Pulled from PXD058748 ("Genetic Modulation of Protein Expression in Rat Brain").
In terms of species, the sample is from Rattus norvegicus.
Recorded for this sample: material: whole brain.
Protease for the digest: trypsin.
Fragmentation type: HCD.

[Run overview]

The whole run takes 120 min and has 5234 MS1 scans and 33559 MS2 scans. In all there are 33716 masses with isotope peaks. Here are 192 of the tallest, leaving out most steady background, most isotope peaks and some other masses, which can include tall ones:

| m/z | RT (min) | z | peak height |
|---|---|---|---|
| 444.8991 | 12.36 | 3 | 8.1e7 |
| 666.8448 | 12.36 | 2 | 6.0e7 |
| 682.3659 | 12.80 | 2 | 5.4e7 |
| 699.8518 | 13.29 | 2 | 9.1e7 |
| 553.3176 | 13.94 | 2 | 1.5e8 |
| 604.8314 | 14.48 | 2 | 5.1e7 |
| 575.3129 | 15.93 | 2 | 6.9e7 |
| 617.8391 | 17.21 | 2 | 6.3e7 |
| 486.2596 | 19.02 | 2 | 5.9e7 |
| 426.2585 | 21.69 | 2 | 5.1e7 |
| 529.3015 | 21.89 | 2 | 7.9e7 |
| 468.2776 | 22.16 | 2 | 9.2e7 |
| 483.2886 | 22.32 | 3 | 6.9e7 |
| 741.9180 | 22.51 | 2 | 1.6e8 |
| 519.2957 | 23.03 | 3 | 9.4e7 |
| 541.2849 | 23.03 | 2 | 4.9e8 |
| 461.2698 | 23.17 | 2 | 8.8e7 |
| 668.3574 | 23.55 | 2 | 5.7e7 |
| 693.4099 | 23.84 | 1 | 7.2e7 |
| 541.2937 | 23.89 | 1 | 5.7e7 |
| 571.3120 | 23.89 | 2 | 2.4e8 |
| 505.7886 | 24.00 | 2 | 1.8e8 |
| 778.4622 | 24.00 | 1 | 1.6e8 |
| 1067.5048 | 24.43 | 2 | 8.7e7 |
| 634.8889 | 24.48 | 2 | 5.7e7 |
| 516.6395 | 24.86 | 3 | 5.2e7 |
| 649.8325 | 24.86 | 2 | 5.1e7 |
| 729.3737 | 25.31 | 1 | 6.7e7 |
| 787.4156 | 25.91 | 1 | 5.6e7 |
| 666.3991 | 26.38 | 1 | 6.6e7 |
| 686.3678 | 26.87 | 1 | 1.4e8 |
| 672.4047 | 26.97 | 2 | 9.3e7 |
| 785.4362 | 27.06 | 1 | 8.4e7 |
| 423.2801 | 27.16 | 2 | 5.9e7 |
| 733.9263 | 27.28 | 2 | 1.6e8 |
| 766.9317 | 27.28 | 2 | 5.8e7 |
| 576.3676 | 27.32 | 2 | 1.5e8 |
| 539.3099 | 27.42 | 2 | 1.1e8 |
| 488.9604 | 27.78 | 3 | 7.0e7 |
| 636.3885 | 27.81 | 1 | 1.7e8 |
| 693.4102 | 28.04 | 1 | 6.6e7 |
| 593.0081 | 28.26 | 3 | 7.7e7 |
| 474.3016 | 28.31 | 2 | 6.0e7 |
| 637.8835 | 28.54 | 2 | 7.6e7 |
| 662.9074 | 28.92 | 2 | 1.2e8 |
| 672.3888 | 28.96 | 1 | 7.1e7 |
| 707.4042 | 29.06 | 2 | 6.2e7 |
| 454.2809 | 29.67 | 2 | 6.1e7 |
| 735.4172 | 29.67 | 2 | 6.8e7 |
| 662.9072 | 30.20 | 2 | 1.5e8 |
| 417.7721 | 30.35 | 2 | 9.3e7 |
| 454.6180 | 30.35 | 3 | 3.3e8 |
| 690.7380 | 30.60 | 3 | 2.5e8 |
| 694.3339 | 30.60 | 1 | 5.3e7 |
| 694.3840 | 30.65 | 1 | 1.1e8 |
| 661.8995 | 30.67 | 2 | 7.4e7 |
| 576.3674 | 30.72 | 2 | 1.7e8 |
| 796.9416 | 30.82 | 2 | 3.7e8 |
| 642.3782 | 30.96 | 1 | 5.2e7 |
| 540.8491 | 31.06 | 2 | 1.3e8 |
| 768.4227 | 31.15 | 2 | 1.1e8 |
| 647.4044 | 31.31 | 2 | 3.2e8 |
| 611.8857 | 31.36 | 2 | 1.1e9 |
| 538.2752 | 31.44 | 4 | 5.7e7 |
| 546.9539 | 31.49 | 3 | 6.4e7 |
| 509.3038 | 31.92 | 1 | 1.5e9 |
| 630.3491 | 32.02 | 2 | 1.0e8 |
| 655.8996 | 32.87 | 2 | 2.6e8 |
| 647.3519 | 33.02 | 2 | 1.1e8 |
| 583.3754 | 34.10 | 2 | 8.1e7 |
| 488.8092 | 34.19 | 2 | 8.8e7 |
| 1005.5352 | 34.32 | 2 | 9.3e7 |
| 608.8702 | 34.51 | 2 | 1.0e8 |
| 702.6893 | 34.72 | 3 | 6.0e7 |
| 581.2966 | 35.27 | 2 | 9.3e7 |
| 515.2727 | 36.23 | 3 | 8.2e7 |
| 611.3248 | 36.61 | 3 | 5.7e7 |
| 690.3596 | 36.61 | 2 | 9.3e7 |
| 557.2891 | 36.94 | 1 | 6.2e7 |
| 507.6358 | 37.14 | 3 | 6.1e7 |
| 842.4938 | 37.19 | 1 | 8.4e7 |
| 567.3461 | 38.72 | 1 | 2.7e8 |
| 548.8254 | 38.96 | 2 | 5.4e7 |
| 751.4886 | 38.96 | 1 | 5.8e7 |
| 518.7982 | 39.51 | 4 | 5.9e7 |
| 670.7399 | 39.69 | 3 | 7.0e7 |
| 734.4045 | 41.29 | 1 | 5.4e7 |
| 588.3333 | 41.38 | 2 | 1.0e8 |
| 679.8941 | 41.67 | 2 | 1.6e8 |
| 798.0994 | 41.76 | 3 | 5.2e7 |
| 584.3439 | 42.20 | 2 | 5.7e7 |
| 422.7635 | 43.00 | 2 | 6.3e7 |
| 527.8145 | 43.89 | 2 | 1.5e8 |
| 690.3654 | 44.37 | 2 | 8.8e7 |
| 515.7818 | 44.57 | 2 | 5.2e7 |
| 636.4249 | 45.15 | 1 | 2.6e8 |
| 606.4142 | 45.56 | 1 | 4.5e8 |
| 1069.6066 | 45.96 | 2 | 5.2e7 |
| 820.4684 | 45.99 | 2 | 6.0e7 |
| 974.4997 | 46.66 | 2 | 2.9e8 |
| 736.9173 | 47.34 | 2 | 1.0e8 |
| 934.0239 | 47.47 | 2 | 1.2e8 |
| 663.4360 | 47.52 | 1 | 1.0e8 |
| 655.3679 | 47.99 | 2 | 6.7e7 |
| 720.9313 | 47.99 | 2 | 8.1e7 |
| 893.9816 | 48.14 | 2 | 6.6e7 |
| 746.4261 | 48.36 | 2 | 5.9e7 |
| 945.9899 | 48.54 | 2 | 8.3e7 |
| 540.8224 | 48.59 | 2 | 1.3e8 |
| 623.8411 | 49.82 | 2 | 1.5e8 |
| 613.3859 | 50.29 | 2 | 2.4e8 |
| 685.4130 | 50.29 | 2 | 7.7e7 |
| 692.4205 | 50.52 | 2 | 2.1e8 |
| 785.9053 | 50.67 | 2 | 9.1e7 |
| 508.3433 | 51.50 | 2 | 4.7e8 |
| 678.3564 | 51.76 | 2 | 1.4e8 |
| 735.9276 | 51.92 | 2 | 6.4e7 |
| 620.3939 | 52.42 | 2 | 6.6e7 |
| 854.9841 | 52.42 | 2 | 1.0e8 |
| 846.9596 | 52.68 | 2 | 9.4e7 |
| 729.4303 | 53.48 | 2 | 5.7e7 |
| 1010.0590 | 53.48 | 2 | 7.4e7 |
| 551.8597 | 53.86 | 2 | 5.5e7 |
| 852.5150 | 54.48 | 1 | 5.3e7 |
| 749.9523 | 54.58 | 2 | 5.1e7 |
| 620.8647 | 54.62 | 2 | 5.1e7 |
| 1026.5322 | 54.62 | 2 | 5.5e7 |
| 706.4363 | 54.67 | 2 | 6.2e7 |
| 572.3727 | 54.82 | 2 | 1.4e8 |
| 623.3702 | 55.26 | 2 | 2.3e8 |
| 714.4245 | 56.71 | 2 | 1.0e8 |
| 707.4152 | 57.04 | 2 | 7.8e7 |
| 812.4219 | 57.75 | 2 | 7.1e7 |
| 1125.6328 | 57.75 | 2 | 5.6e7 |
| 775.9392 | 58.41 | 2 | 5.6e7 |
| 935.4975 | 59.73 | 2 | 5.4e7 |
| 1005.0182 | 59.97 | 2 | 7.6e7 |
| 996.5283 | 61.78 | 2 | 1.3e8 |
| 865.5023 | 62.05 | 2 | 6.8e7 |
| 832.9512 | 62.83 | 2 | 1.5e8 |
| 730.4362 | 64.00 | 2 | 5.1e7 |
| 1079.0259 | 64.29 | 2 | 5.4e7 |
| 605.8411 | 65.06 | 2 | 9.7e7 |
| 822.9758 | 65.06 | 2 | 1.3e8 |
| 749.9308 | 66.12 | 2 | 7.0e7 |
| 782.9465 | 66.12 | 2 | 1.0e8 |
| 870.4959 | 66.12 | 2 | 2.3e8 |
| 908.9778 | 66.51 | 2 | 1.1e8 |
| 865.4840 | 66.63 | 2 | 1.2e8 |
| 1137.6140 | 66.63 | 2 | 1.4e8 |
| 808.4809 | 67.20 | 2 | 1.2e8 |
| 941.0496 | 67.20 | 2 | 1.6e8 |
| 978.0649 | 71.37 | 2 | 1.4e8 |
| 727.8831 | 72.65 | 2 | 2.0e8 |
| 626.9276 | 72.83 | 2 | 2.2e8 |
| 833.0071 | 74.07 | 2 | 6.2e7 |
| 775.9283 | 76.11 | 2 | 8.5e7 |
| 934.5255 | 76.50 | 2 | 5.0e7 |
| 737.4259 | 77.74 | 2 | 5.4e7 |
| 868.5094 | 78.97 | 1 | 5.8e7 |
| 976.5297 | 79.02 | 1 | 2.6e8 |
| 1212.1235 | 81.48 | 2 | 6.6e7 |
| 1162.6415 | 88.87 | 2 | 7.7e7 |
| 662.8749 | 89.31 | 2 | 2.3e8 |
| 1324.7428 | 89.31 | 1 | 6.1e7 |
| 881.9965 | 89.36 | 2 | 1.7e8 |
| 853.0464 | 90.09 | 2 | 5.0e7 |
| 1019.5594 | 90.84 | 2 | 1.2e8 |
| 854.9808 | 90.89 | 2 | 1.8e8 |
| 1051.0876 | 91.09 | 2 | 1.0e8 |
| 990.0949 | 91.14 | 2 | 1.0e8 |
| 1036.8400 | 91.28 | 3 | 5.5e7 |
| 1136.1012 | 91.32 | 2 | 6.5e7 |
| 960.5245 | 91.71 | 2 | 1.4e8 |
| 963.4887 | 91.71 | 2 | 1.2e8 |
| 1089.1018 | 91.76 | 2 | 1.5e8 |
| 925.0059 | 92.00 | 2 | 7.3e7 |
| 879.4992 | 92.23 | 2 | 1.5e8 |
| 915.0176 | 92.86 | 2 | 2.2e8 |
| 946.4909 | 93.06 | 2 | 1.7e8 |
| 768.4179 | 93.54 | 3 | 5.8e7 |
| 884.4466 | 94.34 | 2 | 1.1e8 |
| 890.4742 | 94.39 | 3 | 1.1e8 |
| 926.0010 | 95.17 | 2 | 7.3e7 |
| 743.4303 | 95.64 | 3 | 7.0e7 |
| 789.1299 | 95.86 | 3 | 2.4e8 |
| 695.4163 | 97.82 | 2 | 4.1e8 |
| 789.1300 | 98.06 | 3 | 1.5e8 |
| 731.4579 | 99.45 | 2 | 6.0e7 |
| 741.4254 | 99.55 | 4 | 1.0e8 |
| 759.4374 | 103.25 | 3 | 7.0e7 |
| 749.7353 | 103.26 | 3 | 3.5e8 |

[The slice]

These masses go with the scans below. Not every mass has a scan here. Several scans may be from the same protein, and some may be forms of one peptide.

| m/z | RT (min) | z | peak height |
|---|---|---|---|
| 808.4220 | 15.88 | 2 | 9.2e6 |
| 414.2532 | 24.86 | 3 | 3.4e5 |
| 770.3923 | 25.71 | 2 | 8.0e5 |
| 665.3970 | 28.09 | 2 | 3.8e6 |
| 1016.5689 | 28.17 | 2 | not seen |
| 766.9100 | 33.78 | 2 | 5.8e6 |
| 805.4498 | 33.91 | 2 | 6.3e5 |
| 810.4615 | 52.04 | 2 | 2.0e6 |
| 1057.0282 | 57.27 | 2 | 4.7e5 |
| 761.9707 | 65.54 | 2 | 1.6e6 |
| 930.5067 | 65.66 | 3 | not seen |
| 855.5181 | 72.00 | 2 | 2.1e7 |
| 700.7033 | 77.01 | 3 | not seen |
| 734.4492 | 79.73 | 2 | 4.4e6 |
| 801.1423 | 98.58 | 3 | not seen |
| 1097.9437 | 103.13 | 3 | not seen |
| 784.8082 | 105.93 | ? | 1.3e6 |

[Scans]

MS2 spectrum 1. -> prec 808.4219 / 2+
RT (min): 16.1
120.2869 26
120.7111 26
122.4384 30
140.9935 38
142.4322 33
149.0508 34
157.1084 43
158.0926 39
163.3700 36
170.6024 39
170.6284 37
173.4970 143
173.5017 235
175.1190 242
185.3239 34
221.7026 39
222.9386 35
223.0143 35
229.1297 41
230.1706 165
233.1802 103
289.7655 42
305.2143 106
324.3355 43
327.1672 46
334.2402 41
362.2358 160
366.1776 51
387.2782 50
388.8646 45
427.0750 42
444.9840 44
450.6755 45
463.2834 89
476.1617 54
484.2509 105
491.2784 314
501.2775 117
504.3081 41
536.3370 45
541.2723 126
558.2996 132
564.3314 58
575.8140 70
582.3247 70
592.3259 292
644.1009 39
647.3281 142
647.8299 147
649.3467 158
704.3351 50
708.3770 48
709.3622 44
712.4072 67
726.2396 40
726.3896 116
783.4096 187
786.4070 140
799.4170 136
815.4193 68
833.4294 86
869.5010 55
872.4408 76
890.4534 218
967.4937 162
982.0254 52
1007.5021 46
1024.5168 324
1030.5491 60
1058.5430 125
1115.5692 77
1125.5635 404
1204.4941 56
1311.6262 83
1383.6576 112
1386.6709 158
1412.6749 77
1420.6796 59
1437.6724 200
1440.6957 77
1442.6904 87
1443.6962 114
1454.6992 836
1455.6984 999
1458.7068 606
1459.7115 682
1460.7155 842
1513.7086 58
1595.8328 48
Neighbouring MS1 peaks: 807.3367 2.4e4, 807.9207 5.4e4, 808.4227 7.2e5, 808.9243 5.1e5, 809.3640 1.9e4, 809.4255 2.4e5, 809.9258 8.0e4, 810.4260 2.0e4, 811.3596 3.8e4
Ranking:
* [TMTpro]-GETGPSGPAGPTGAR: secure, 99%
Fragment annotation: 157.1084 [y1-18]; 158.0926 [y1-17]; 175.1190 [y1]; 229.1297 [y2-17]; 305.2143 [cleaved tag]; 327.1672 [AGPT internal]; 334.2402 [a1]; 362.2358 [b1]; 463.2834 [a2]; 484.2509 [y11^2+]; 491.2784 [b2]; 501.2775 [y5]; 541.2723 [y6-17]; 558.2996 [y6]; 564.3314 [a3]; 592.3259 [b3]; 649.3467 [b4]; 708.3770 [y8-18]; 709.3622 [y8-17]; 726.3896 [y8]; 783.4096 [y9]; 799.4170 [prec-18^2+]; 815.4193 [b6-18]; 833.4294 [b6]; 872.4408 [b7-18]; 890.4534 [b7]; 967.4937 [y11]; 1024.5168 [y12]; 1030.5491 [a9]; 1058.5430 [b9]; 1115.5692 [b10]; 1125.5635 [y13]

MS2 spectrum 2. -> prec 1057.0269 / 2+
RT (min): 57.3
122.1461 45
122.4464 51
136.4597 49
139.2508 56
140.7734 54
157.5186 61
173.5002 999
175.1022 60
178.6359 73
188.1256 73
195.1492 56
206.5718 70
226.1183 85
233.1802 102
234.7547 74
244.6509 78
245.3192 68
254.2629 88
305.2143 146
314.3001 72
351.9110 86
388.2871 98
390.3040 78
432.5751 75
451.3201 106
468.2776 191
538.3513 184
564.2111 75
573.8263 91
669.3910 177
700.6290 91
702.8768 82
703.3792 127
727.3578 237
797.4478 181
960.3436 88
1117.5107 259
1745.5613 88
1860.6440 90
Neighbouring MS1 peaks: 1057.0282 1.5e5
Ranking:
* [TMTpro]-YSGDFGADAQGAMSK[TMTpro]: secure, 99%
Fragment annotation: 305.2143 [cleaved tag]; 451.3201 [y1]; 468.2776 [b1]; 538.3513 [y2]; 669.3910 [y3]; 727.3578 [b4]; 797.4478 [y5]; 1117.5107 [b8]

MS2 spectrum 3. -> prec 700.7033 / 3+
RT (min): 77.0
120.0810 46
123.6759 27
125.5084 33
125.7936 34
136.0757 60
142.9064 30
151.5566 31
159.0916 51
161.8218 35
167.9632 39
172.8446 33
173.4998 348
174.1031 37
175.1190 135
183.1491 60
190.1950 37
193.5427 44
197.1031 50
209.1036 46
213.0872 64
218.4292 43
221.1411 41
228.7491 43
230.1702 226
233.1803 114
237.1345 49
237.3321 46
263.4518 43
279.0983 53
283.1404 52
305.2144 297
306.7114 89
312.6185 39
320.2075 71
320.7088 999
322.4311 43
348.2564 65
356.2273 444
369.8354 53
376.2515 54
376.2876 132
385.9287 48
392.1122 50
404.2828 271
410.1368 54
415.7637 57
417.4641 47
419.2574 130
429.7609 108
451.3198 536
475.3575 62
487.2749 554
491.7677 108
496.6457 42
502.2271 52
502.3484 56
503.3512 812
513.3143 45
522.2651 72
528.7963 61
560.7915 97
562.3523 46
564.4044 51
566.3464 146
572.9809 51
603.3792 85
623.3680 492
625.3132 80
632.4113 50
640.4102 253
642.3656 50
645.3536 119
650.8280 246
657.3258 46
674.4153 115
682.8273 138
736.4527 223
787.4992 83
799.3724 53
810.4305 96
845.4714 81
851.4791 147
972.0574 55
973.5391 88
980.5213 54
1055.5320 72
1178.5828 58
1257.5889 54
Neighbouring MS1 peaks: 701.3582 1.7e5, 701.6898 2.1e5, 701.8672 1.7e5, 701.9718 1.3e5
Ranking:
* [TMTpro]-VVHAFDM[Oxidation]EDLGDK[TMTpro]: secure, 99%
Fragment annotation: 120.0810 [Imm-F]; 209.1036 [HA internal]; 237.1345 [VH internal]; 305.2144 [cleaved tag]; 320.7088 [b3^2+]; 356.2273 [b4^2+]; 376.2876 [a1]; 392.1122 [DM[Oxidation]E internal]; 404.2828 [b1]; 410.1368 [FDM[Oxidation] internal]; 429.7609 [b5^2+]; 451.3198 [y1]; 475.3575 [a2]; 487.2749 [b6^2+]; 503.3512 [b2]; 560.7915 [b7^2+]; 566.3464 [y2]; 623.3680 [y3]; 625.3132 [b8^2+]; 640.4102 [b3]; 682.8273 [b9^2+]; 736.4527 [y4]; 799.3724 [y11^2+]; 851.4791 [y5]; 973.5391 [b6]; 980.5213 [y6]; 1178.5828 [y8-64]

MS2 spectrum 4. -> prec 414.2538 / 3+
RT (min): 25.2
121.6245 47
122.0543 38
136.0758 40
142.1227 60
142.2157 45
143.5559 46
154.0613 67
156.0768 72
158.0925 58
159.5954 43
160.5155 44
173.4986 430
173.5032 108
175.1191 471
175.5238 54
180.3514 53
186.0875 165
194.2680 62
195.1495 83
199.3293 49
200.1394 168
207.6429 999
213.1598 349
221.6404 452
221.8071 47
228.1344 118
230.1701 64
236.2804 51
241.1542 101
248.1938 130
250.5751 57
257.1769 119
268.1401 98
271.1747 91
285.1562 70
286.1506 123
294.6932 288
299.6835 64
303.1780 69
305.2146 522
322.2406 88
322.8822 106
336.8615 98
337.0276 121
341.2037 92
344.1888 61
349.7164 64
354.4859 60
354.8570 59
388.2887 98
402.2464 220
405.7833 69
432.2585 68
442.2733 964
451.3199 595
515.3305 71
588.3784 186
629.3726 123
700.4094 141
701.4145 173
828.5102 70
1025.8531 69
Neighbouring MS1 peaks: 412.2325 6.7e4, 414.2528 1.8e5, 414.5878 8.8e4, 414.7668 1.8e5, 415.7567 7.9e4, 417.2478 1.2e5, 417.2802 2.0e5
Ranking:
* [TMTpro]-HVANIVQR: secure, 99%
Fragment annotation: 158.0925 [y1-17]; 175.1191 [y1]; 221.6404 [b1^2+]; 271.1747 [b2^2+]; 285.1562 [VAN internal]; 286.1506 [y2-17]; 303.1780 [y2]; 305.2146 [cleaved tag]; 402.2464 [y3]; 442.2733 [b1]; 515.3305 [y4]; 629.3726 [y5]; 700.4094 [y6]

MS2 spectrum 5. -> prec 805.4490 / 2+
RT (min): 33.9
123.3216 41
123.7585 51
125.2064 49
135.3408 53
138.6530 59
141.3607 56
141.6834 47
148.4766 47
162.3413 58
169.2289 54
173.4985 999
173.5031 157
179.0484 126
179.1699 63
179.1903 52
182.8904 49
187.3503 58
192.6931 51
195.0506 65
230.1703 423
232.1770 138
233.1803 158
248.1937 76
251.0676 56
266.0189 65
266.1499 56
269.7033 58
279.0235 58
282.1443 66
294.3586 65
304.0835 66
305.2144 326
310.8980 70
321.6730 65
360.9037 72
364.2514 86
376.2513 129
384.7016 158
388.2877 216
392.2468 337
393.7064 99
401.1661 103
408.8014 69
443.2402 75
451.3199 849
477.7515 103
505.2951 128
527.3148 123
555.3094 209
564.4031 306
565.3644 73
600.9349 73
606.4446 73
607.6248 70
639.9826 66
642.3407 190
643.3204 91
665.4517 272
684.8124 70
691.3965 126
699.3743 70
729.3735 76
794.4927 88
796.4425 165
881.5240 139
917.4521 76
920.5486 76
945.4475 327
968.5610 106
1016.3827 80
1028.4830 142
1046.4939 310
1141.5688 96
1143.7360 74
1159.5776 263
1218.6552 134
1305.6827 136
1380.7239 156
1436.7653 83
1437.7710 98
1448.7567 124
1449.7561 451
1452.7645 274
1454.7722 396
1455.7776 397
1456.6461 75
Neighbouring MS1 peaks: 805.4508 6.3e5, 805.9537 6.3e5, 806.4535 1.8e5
Ranking:
* [TMTpro]-SYSSSETLK[TMTpro]: secure, 99%
Fragment annotation: 305.2144 [cleaved tag]; 364.2514 [a1]; 392.2468 [b1]; 451.3199 [y1]; 527.3148 [a2]; 555.3094 [b2]; 564.4031 [y2]; 642.3407 [b3]; 665.4517 [y3]; 729.3735 [b4]; 794.4927 [y4]; 796.4425 [prec-18^2+]; 881.5240 [y5]; 917.4521 [a6]; 945.4475 [b6]; 968.5610 [y6]; 1028.4830 [b7-18]; 1046.4939 [b7]; 1141.5688 [b8-18]; 1159.5776 [b8]; 1218.6552 [y8]

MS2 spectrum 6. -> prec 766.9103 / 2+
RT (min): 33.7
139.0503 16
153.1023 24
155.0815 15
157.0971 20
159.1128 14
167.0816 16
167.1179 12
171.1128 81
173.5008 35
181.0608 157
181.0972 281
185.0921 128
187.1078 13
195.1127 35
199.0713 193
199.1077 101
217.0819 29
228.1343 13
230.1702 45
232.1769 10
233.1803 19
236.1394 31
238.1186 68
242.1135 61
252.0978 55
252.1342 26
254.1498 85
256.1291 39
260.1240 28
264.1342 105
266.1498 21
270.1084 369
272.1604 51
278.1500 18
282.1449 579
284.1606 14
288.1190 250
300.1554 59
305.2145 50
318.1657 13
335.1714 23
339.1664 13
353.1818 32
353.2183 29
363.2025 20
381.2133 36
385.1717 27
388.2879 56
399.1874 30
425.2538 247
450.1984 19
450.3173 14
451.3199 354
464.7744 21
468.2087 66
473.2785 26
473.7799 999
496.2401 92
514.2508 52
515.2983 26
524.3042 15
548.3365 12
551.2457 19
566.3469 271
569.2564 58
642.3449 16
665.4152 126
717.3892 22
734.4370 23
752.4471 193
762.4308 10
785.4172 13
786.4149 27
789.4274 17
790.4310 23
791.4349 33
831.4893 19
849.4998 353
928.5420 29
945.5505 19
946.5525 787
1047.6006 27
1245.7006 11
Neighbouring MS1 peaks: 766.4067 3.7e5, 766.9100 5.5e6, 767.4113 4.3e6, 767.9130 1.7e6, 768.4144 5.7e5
Ranking:
* [Acetyl]-SSAPTTPPSVDK[TMTpro]: secure, 99%
Fragment annotation: 157.0971 [PS-28 internal]; 159.1128 [SV-28 internal]; 167.0816 [PS-18 internal]; 167.1179 [PP-28 internal]; 171.1128 [PT-28 internal]; 181.0972 [PT-18 internal]; 185.0921 [PS internal]; 187.1078 [SV internal]; 195.1127 [PP internal]; 199.0713 [b2-18]; 199.1077 [PT internal]; 217.0819 [b2]; 238.1186 [SAP-18 internal]; 256.1291 [SAP internal]; 260.1240 [a3]; 264.1342 [PPS-18 internal]; 266.1498 [PSV-18 internal]; 270.1084 [b3-18]; 282.1449 [PPS internal]; 284.1606 [PSV internal]; 288.1190 [b3]; 300.1554 [PTT internal]; 305.2145 [cleaved tag]; 381.2133 [PPSV internal]; 385.1717 [b4]; 399.1874 [PSVD internal]; 451.3199 [y1]; 464.7744 [y6-18^2+]; 468.2087 [b5-18]; 473.7799 [y6^2+]; 496.2401 [PPSVD internal]; 515.2983 [y7-18^2+]; 524.3042 [y7^2+]; 548.3365 [y2-18]; 566.3469 [y2]; 569.2564 [b6-18]; 665.4152 [y3]; 734.4370 [y4-18]; 752.4471 [y4]; 831.4893 [y5-18]; 849.4998 [y5]; 928.5420 [y6-18]; 946.5525 [y6]; 1047.6006 [y7]; 1245.7006 [y9]

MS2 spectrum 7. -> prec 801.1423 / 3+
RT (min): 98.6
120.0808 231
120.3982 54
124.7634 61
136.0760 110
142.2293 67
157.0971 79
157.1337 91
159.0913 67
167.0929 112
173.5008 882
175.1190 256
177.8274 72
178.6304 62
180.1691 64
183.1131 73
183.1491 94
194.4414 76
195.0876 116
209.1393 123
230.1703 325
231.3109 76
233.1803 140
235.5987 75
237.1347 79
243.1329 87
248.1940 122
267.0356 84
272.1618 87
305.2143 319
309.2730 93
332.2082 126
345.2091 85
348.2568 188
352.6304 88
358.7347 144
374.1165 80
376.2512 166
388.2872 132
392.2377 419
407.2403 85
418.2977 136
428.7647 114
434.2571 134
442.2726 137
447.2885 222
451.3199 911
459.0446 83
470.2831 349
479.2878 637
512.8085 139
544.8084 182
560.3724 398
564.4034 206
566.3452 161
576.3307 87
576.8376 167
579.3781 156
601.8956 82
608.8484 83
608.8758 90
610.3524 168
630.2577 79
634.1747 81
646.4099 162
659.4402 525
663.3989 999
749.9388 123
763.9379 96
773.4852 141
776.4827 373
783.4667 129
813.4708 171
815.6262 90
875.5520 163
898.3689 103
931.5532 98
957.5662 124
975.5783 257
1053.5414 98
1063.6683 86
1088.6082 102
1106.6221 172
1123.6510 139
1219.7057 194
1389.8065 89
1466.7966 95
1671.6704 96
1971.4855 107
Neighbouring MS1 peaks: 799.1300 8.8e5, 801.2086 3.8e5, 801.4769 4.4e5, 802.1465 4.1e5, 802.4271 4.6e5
Ranking:
* [TMTpro]-AALVGGTTMIIGHVLPDK[TMTpro]: secure, 99%
Fragment annotation: 305.2143 [cleaved tag]; 348.2568 [a1]; 376.2512 [b1]; 407.2403 [IGHV internal]; 447.2885 [b2]; 451.3199 [y1]; 560.3724 [b3]; 566.3452 [y2]; 659.4402 [b4]; 663.3989 [y3]; 763.9379 [b13^2+]; 773.4852 [b6]; 776.4827 [y4]; 813.4708 [b14^2+]; 875.5520 [y5]; 957.5662 [b8-18]; 975.5783 [b8]; 1088.6082 [b9-18]; 1106.6221 [b9]; 1219.7057 [b10]; 1389.8065 [b12]

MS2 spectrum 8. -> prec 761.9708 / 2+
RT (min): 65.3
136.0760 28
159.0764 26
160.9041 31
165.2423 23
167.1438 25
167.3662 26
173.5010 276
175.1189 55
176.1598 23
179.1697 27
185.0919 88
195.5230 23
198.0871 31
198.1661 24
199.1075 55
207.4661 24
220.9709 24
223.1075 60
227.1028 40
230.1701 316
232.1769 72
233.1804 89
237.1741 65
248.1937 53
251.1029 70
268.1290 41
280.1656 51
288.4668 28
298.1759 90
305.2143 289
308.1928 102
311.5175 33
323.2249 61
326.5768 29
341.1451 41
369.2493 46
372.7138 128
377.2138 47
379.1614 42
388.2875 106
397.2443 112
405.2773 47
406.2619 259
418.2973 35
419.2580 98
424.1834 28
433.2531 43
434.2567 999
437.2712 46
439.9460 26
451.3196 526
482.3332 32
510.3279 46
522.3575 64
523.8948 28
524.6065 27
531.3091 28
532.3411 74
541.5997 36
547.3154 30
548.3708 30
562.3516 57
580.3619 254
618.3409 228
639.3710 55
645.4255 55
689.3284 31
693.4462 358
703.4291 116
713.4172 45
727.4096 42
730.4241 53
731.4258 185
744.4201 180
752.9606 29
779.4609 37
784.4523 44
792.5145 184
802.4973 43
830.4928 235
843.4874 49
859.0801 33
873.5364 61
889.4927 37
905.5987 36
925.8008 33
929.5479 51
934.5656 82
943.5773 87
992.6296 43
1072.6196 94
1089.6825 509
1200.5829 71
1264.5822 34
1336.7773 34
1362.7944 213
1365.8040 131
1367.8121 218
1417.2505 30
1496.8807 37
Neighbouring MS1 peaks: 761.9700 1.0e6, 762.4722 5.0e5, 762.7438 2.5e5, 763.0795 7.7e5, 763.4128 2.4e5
Ranking:
* [TMTpro]-EPSIVLEK[TMTpro]: secure, 99%
Fragment annotation: 185.0919 [PS internal]; 280.1656 [PSI-18 internal]; 298.1759 [PSI internal]; 305.2143 [cleaved tag]; 397.2443 [PSIV internal]; 406.2619 [a1]; 434.2567 [b1]; 451.3196 [y1]; 510.3279 [PSIVL internal]; 531.3091 [b2]; 562.3516 [y2-18]; 580.3619 [y2]; 618.3409 [b3]; 639.3710 [PSIVLE internal]; 693.4462 [y3]; 703.4291 [a4]; 713.4172 [b4-18]; 731.4258 [b4]; 752.9606 [prec-18^2+]; 792.5145 [y4]; 802.4973 [a5]; 830.4928 [b5]; 905.5987 [y5]; 943.5773 [b6]; 992.6296 [y6]; 1072.6196 [b7]; 1089.6825 [y7]

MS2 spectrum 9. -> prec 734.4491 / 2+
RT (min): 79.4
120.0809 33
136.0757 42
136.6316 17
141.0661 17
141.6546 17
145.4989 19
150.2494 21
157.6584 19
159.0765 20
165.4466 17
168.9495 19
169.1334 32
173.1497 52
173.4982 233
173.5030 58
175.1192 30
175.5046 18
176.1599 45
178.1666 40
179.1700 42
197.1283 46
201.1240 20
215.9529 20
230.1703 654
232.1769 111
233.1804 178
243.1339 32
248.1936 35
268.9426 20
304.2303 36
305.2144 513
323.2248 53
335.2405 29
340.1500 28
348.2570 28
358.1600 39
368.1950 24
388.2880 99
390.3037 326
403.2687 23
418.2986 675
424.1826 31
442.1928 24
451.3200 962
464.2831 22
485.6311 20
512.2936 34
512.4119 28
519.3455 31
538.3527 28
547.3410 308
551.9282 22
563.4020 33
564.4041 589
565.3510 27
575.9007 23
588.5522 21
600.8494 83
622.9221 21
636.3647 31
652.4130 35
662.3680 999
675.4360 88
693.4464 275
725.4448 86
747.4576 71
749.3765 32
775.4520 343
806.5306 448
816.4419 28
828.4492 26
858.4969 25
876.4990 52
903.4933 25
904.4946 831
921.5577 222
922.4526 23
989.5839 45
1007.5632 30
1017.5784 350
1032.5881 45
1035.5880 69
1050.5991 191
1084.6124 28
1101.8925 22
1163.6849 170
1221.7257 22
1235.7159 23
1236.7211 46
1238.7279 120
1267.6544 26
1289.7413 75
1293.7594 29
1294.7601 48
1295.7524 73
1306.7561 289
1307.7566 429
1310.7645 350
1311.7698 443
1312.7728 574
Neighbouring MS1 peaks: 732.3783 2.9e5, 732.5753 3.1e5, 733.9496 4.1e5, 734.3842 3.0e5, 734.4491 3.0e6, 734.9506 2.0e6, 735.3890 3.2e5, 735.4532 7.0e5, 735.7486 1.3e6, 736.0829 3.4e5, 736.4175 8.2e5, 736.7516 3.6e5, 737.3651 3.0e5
Ranking:
* [TMTpro]-LEDLELK[TMTpro]: probable, 85%
* [TMTpro]-IEDLELK[TMTpro]: outside chance, 10%
I/L variants: identical fragment masses.
Fragment annotation (top candidate): 243.1339 [LE internal]; 305.2144 [cleaved tag]; 340.1500 [EDL-18 internal]; 358.1600 [EDL internal]; 390.3037 [a1]; 418.2986 [b1]; 451.3200 [y1]; 519.3455 [a2]; 547.3410 [b2]; 564.4041 [y2]; 662.3680 [b3]; 675.4360 [y3-18]; 693.4464 [y3]; 725.4448 [prec-18^2+]; 747.4576 [a4]; 775.4520 [b4]; 806.5306 [y4]; 876.4990 [a5]; 904.4946 [b5]; 921.5577 [y5]; 989.5839 [a6]; 1017.5784 [b6]; 1032.5881 [y6-18]; 1050.5991 [y6]

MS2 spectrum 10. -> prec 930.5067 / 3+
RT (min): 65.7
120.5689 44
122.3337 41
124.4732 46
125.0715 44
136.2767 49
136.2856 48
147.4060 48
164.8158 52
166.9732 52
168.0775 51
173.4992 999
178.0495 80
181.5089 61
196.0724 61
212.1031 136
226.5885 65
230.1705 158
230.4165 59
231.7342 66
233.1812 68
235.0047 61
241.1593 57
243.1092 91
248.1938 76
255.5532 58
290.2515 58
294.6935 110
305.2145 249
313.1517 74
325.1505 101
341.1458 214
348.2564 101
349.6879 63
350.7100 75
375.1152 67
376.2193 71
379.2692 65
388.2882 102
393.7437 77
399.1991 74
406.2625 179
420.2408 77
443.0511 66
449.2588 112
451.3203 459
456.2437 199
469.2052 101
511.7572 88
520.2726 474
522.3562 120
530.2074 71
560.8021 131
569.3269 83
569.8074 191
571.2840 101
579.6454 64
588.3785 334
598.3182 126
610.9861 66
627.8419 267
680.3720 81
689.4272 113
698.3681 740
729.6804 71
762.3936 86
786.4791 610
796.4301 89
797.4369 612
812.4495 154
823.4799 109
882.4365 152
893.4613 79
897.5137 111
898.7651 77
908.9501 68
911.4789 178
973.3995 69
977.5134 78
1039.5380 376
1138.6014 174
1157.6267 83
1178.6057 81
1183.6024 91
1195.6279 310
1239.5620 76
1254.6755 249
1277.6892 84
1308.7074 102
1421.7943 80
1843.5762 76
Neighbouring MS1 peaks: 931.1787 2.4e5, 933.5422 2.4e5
Ranking:
* [TMTpro]-TYEVNQVGILNPNEQPTHK[TMTpro]: secure, 99%
Fragment annotation: 212.1031 [NP internal]; 243.1092 [NQ internal]; 294.6935 [y2^2+]; 305.2145 [cleaved tag]; 341.1458 [PNE internal]; 393.7437 [y4^2+]; 399.1991 [NQVG internal]; 406.2625 [b1]; 449.2588 [y5-17^2+]; 451.3203 [y1]; 469.2052 [PNEQ internal]; 569.3269 [b2]; 588.3785 [y2]; 627.8419 [y8^2+]; 689.4272 [y3]; 698.3681 [b3]; 786.4791 [y4]; 797.4369 [b4]; 893.4613 [b5-18]; 897.5137 [y5-17]; 911.4789 [b5]; 1039.5380 [b6]; 1138.6014 [b7]; 1157.6267 [y7]; 1178.6057 [b8-17]; 1195.6279 [b8]; 1254.6755 [y8]; 1308.7074 [b9]; 1421.7943 [b10]

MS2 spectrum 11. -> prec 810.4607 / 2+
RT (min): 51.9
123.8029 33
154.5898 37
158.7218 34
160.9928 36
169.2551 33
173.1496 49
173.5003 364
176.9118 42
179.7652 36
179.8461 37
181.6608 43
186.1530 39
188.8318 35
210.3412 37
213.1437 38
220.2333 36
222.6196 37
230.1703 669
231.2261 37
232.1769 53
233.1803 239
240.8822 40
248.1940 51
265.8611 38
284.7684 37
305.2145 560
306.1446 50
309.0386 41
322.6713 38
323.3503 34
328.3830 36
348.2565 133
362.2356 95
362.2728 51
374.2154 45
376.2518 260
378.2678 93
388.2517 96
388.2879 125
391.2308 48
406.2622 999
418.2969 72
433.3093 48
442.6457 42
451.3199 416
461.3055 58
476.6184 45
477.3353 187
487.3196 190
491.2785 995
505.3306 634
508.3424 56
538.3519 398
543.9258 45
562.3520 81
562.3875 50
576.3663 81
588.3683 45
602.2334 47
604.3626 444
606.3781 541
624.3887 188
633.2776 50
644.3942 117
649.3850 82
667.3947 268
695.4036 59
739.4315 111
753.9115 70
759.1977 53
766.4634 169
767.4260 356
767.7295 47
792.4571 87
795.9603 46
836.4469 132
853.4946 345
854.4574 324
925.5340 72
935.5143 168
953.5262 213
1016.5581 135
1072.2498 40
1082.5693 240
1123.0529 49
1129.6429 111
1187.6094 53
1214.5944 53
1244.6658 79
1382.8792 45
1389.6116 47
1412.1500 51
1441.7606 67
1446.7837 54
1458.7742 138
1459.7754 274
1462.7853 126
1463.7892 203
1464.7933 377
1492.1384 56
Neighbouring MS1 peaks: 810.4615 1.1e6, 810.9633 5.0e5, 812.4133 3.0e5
Ranking:
* [TMTpro]-ADLYSVESK[TMTpro]: secure, 99%
Fragment annotation: 305.2145 [cleaved tag]; 348.2565 [a1]; 376.2518 [b1]; 433.3093 [y1-18]; 451.3199 [y1]; 491.2785 [b2]; 538.3519 [y2]; 576.3663 [a3]; 604.3626 [b3]; 649.3850 [y3-18]; 667.3947 [y3]; 739.4315 [a4]; 766.4634 [y4]; 767.4260 [b4]; 836.4469 [b5-18]; 853.4946 [y5]; 854.4574 [b5]; 925.5340 [a6]; 935.5143 [b6-18]; 953.5262 [b6]; 1016.5581 [y6]; 1082.5693 [b7]; 1129.6429 [y7]; 1244.6658 [y8]

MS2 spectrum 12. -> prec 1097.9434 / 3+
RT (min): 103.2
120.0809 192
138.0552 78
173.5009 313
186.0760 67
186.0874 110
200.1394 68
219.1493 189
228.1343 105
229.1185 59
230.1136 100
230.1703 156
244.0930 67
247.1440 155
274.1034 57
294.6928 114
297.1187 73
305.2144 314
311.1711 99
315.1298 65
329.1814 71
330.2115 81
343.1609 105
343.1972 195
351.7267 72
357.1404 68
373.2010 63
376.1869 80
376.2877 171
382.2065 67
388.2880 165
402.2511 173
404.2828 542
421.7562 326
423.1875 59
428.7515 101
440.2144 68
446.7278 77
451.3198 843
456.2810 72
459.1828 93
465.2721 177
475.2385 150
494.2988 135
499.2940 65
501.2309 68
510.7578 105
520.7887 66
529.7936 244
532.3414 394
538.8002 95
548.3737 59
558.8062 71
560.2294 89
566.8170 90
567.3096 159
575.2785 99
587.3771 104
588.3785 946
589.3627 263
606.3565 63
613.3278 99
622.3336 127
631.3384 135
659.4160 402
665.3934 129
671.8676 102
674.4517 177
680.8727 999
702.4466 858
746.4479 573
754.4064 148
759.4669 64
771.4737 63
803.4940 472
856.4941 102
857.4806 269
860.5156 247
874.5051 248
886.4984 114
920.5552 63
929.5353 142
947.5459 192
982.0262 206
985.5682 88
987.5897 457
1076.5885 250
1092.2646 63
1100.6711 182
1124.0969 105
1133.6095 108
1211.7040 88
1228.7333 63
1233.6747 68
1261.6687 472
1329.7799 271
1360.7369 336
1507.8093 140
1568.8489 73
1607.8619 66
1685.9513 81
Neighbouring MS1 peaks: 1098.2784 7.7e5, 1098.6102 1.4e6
Ranking:
* [TMTpro]-VQGLTGSEGQVFVENITQLLQSAHK[TMTpro]: secure, 99%
Fragment annotation: 120.0809 [Imm-F]; 186.0874 [QG internal]; 200.1394 [QV-28 internal]; 219.1493 [VF-28 internal]; 228.1343 [QV internal]; 229.1185 [VE internal]; 230.1136 [TQ internal]; 244.0930 [EN internal]; 247.1440 [VF internal]; 274.1034 [GSE internal]; 294.6928 [y2^2+]; 297.1187 [EGQ-18 internal]; 305.2144 [cleaved tag]; 311.1711 [NIT-18 internal]; 315.1298 [EGQ internal]; 329.1814 [NIT internal]; 330.2115 [y3^2+]; 343.1609 [VEN internal]; 343.1972 [ITQ internal]; 376.1869 [FVE internal]; 376.2877 [a1]; 404.2828 [b1]; 428.7515 [y5-18^2+]; 451.3198 [y1]; 456.2810 [ITQL internal]; 494.2988 [y6^2+]; 532.3414 [b2]; 588.3785 [y2]; 589.3627 [b3]; 606.3565 [y8-17^2+]; 659.4160 [y3]; 665.3934 [y9^2+]; 674.4517 [a4]; 702.4466 [b4]; 746.4479 [y4]; 803.4940 [b5]; 856.4941 [y5-18]; 857.4806 [y5-17]; 860.5156 [b6]; 874.5051 [y5]; 929.5353 [b7-18]; 947.5459 [b7]; 987.5897 [y6]; 1076.5885 [b8]; 1092.2646 [prec-17^3+]; 1100.6711 [y7]; 1133.6095 [b9]; 1211.7040 [y8-17]; 1228.7333 [y8]; 1233.6747 [a10]; 1261.6687 [b10]; 1329.7799 [y9]; 1360.7369 [b11]; 1507.8093 [b12]; 1685.9513 [y12]

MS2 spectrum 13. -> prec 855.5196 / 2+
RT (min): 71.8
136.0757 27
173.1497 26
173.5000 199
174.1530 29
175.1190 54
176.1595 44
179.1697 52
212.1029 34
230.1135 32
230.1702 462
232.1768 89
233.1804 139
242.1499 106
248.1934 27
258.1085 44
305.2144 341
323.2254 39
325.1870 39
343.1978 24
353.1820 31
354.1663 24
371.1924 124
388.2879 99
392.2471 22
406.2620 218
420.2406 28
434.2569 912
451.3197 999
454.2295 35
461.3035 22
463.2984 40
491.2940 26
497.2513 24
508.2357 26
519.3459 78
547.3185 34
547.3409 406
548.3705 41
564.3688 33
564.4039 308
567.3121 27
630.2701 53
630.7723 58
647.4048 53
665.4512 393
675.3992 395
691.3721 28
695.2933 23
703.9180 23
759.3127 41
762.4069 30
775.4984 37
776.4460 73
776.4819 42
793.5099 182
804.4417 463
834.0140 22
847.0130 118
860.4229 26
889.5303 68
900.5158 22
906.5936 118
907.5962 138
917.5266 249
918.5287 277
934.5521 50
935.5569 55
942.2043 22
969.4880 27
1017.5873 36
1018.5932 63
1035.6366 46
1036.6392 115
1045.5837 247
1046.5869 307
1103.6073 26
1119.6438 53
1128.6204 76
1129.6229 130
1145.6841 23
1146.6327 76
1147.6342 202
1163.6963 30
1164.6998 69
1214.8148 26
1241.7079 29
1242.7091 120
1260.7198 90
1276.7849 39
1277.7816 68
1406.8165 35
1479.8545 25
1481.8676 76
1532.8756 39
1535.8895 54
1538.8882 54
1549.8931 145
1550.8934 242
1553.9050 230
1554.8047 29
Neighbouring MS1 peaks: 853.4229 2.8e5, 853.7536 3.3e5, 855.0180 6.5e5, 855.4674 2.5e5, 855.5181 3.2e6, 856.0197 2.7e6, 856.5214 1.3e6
Ranking:
* [TMTpro]-ELQELQTIK[TMTpro]: secure, 99%
Fragment annotation: 212.1029 [QT-18 internal]; 230.1135 [QT internal]; 242.1499 [LQ internal]; 258.1085 [QE internal]; 305.2144 [cleaved tag]; 325.1870 [LQT-18 internal]; 343.1978 [LQT internal]; 353.1820 [LQE-18 internal]; 371.1924 [LQE internal]; 406.2620 [a1]; 434.2569 [b1]; 451.3197 [y1]; 519.3459 [a2]; 547.3409 [b2]; 564.4039 [y2]; 647.4048 [a3]; 665.4512 [y3]; 675.3992 [b3]; 775.4984 [y4-18]; 776.4460 [a4]; 776.4819 [y4-17]; 793.5099 [y4]; 804.4417 [b4]; 847.0130 [prec-17^2+]; 889.5303 [a5]; 906.5936 [y5]; 917.5266 [b5]; 918.5287 [b5 iso1]; 1017.5873 [a6]; 1035.6366 [y6]; 1045.5837 [b6]; 1046.5869 [b6 iso1]; 1128.6204 [b7-18]; 1145.6841 [y7-18]; 1146.6327 [b7]; 1163.6963 [y7]; 1241.7079 [b8-18]; 1276.7849 [y8]

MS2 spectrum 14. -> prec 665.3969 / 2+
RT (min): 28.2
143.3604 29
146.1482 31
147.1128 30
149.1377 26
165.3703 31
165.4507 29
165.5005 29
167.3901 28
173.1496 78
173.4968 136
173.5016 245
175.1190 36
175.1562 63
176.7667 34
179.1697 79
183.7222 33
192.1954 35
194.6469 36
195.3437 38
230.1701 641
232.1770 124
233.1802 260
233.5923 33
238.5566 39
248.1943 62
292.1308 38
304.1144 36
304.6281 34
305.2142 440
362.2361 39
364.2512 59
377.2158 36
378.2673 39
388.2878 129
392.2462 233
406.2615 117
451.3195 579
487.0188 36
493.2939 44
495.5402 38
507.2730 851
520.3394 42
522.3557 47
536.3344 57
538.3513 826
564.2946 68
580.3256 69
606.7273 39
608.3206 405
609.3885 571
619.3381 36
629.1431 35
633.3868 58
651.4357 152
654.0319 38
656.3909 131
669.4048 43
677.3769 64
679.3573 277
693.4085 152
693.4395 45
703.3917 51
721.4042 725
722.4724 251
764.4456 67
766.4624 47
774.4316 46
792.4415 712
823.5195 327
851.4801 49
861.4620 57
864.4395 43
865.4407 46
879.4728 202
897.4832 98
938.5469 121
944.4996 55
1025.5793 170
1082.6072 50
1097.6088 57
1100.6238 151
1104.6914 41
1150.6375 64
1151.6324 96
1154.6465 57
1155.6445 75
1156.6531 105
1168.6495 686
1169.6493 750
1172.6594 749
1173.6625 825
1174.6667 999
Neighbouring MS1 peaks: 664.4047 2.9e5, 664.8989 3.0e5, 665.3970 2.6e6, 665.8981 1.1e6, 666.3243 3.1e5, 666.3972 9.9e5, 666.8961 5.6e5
Ranking:
* [TMTpro]-SDTLASK[TMTpro]: secure, 99%
Fragment annotation: 305.2142 [cleaved tag]; 364.2512 [a1]; 392.2462 [b1]; 451.3195 [y1]; 507.2730 [b2]; 520.3394 [y2-18]; 538.3513 [y2]; 580.3256 [a3]; 608.3206 [b3]; 609.3885 [y3]; 656.3909 [prec-18^2+]; 693.4085 [a4]; 703.3917 [b4-18]; 721.4042 [b4]; 722.4724 [y4]; 764.4456 [a5]; 774.4316 [b5-18]; 792.4415 [b5]; 823.5195 [y5]; 851.4801 [a6]; 861.4620 [b6-18]; 879.4728 [b6]; 938.5469 [y6]

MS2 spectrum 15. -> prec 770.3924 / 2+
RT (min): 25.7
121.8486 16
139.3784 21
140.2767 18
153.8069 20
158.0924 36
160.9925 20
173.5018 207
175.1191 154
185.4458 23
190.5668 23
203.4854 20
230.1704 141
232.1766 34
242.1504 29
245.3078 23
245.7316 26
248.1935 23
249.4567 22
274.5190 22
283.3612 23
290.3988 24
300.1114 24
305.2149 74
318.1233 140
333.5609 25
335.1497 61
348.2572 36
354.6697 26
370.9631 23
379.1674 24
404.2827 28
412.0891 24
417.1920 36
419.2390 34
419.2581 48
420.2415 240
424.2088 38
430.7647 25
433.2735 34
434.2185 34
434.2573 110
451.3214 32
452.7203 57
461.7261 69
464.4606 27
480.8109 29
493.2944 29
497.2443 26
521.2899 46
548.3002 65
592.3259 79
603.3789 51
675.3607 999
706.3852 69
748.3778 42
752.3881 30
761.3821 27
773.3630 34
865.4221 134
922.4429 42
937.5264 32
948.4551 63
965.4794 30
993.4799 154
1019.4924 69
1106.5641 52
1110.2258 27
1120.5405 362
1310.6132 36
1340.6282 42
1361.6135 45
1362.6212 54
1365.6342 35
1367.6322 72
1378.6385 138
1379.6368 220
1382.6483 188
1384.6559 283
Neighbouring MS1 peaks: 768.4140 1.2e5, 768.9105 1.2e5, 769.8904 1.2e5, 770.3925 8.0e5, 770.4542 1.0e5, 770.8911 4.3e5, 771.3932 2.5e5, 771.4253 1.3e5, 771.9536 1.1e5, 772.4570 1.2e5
Ranking:
* [TMTpro]-DTAGTDGALVC[Carbamidomethyl]R: secure, 99%
Fragment annotation: 158.0924 [y1-17]; 175.1191 [y1]; 242.1504 [GAL internal]; 305.2149 [cleaved tag]; 318.1233 [y2-17]; 335.1497 [y2]; 417.1920 [y3-17]; 420.2415 [b1]; 434.2185 [y3]; 493.2944 [a2]; 521.2899 [b2]; 592.3259 [b3]; 675.3607 [y6]; 761.3821 [prec-18^2+]; 773.3630 [y7-17]; 865.4221 [b6]; 922.4429 [b7]; 948.4551 [y9]; 965.4794 [a8]; 993.4799 [b8]; 1019.4924 [y10]; 1106.5641 [b9]; 1120.5405 [y11]

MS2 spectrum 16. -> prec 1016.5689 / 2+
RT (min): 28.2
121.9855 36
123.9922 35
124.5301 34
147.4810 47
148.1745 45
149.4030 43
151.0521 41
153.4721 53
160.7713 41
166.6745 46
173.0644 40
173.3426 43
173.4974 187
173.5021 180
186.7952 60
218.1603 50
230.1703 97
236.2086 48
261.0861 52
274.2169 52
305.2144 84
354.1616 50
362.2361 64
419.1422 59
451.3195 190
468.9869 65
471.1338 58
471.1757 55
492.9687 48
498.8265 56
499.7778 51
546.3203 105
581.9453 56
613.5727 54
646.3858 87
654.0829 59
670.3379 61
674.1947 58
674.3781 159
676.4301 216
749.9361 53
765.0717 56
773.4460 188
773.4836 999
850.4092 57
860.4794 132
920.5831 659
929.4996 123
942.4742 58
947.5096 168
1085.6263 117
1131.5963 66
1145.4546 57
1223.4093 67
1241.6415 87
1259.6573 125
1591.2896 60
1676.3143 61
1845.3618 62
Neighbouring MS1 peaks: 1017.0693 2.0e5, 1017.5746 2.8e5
Ranking:
* [TMTpro]-GPSQVSSPSQPPQK[TMTpro]: secure, 99%
Fragment annotation: 305.2144 [cleaved tag]; 362.2361 [b1]; 451.3195 [y1]; 546.3203 [b3]; 646.3858 [a4]; 674.3781 [b4]; 676.4301 [y3]; 773.4460 [b5]; 773.4836 [y4]; 860.4794 [b6]; 929.4996 [b7-18]; 947.5096 [b7]; 1085.6263 [y7]; 1131.5963 [b9]; 1241.6415 [b10-18]; 1259.6573 [b10]

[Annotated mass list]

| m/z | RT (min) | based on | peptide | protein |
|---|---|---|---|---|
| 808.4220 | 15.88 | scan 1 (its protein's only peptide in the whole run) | [TMTpro]-GETGPSGPAGPTGAR | Col1a1 (rests on one peptide) |
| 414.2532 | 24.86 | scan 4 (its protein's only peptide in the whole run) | [TMTpro]-HVANIVQR | Trim5 (rests on one peptide) |
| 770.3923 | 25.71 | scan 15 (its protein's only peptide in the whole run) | [TMTpro]-DTAGTDGALVC[Carbamidomethyl]R | Grip2 (rests on one peptide) |
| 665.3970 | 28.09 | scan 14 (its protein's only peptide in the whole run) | [TMTpro]-SDTLASK[TMTpro] | Lrpap1 (rests on one peptide) |
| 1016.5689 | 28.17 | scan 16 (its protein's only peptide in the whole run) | [TMTpro]-GPSQVSSPSQPPQK[TMTpro] | Mical3 (rests on one peptide) |
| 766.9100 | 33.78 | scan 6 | [Acetyl]-SSAPTTPPSVDK[TMTpro] | Ppp2r5e |
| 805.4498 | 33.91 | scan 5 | [TMTpro]-SYSSSETLK[TMTpro] | Tenm4 |
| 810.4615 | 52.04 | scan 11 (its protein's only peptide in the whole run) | [TMTpro]-ADLYSVESK[TMTpro] | Nit2 (rests on one peptide) |
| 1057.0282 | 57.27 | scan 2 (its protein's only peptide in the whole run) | [TMTpro]-YSGDFGADAQGAMSK[TMTpro] | Mb (rests on one peptide) |
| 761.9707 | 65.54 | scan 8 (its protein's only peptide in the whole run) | [TMTpro]-EPSIVLEK[TMTpro] | Tbc1d13 (rests on one peptide) |
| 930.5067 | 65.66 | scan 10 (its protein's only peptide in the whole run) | [TMTpro]-TYEVNQVGILNPNEQPTHK[TMTpro] | Guf1 (rests on one peptide) |
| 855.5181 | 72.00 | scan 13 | [TMTpro]-ELQELQTIK[TMTpro] | Bsn |
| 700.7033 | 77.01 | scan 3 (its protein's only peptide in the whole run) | [TMTpro]-VVHAFDM[Oxidation]EDLGDK[TMTpro] | Cisd1 (rests on one peptide) |
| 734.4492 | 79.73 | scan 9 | [TMTpro]-LEDLELK[TMTpro] | Ppp2r5e |
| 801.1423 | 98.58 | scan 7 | [TMTpro]-AALVGGTTMIIGHVLPDK[TMTpro] | Dpysl5 |
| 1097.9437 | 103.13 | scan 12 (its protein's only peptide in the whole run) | [TMTpro]-VQGLTGSEGQVFVENITQLLQSAHK[TMTpro] | Ciapin1 (rests on one peptide) |
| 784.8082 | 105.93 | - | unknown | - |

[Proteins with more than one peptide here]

- Scans 6 and 9: 2 peptides of Serine/threonine-protein phosphatase 2A 56 kDa regulatory subunit (Ppp2r5e, A0ABK0LBC2). These scans cover residues 2-13 and 450-456 of its 496 residues.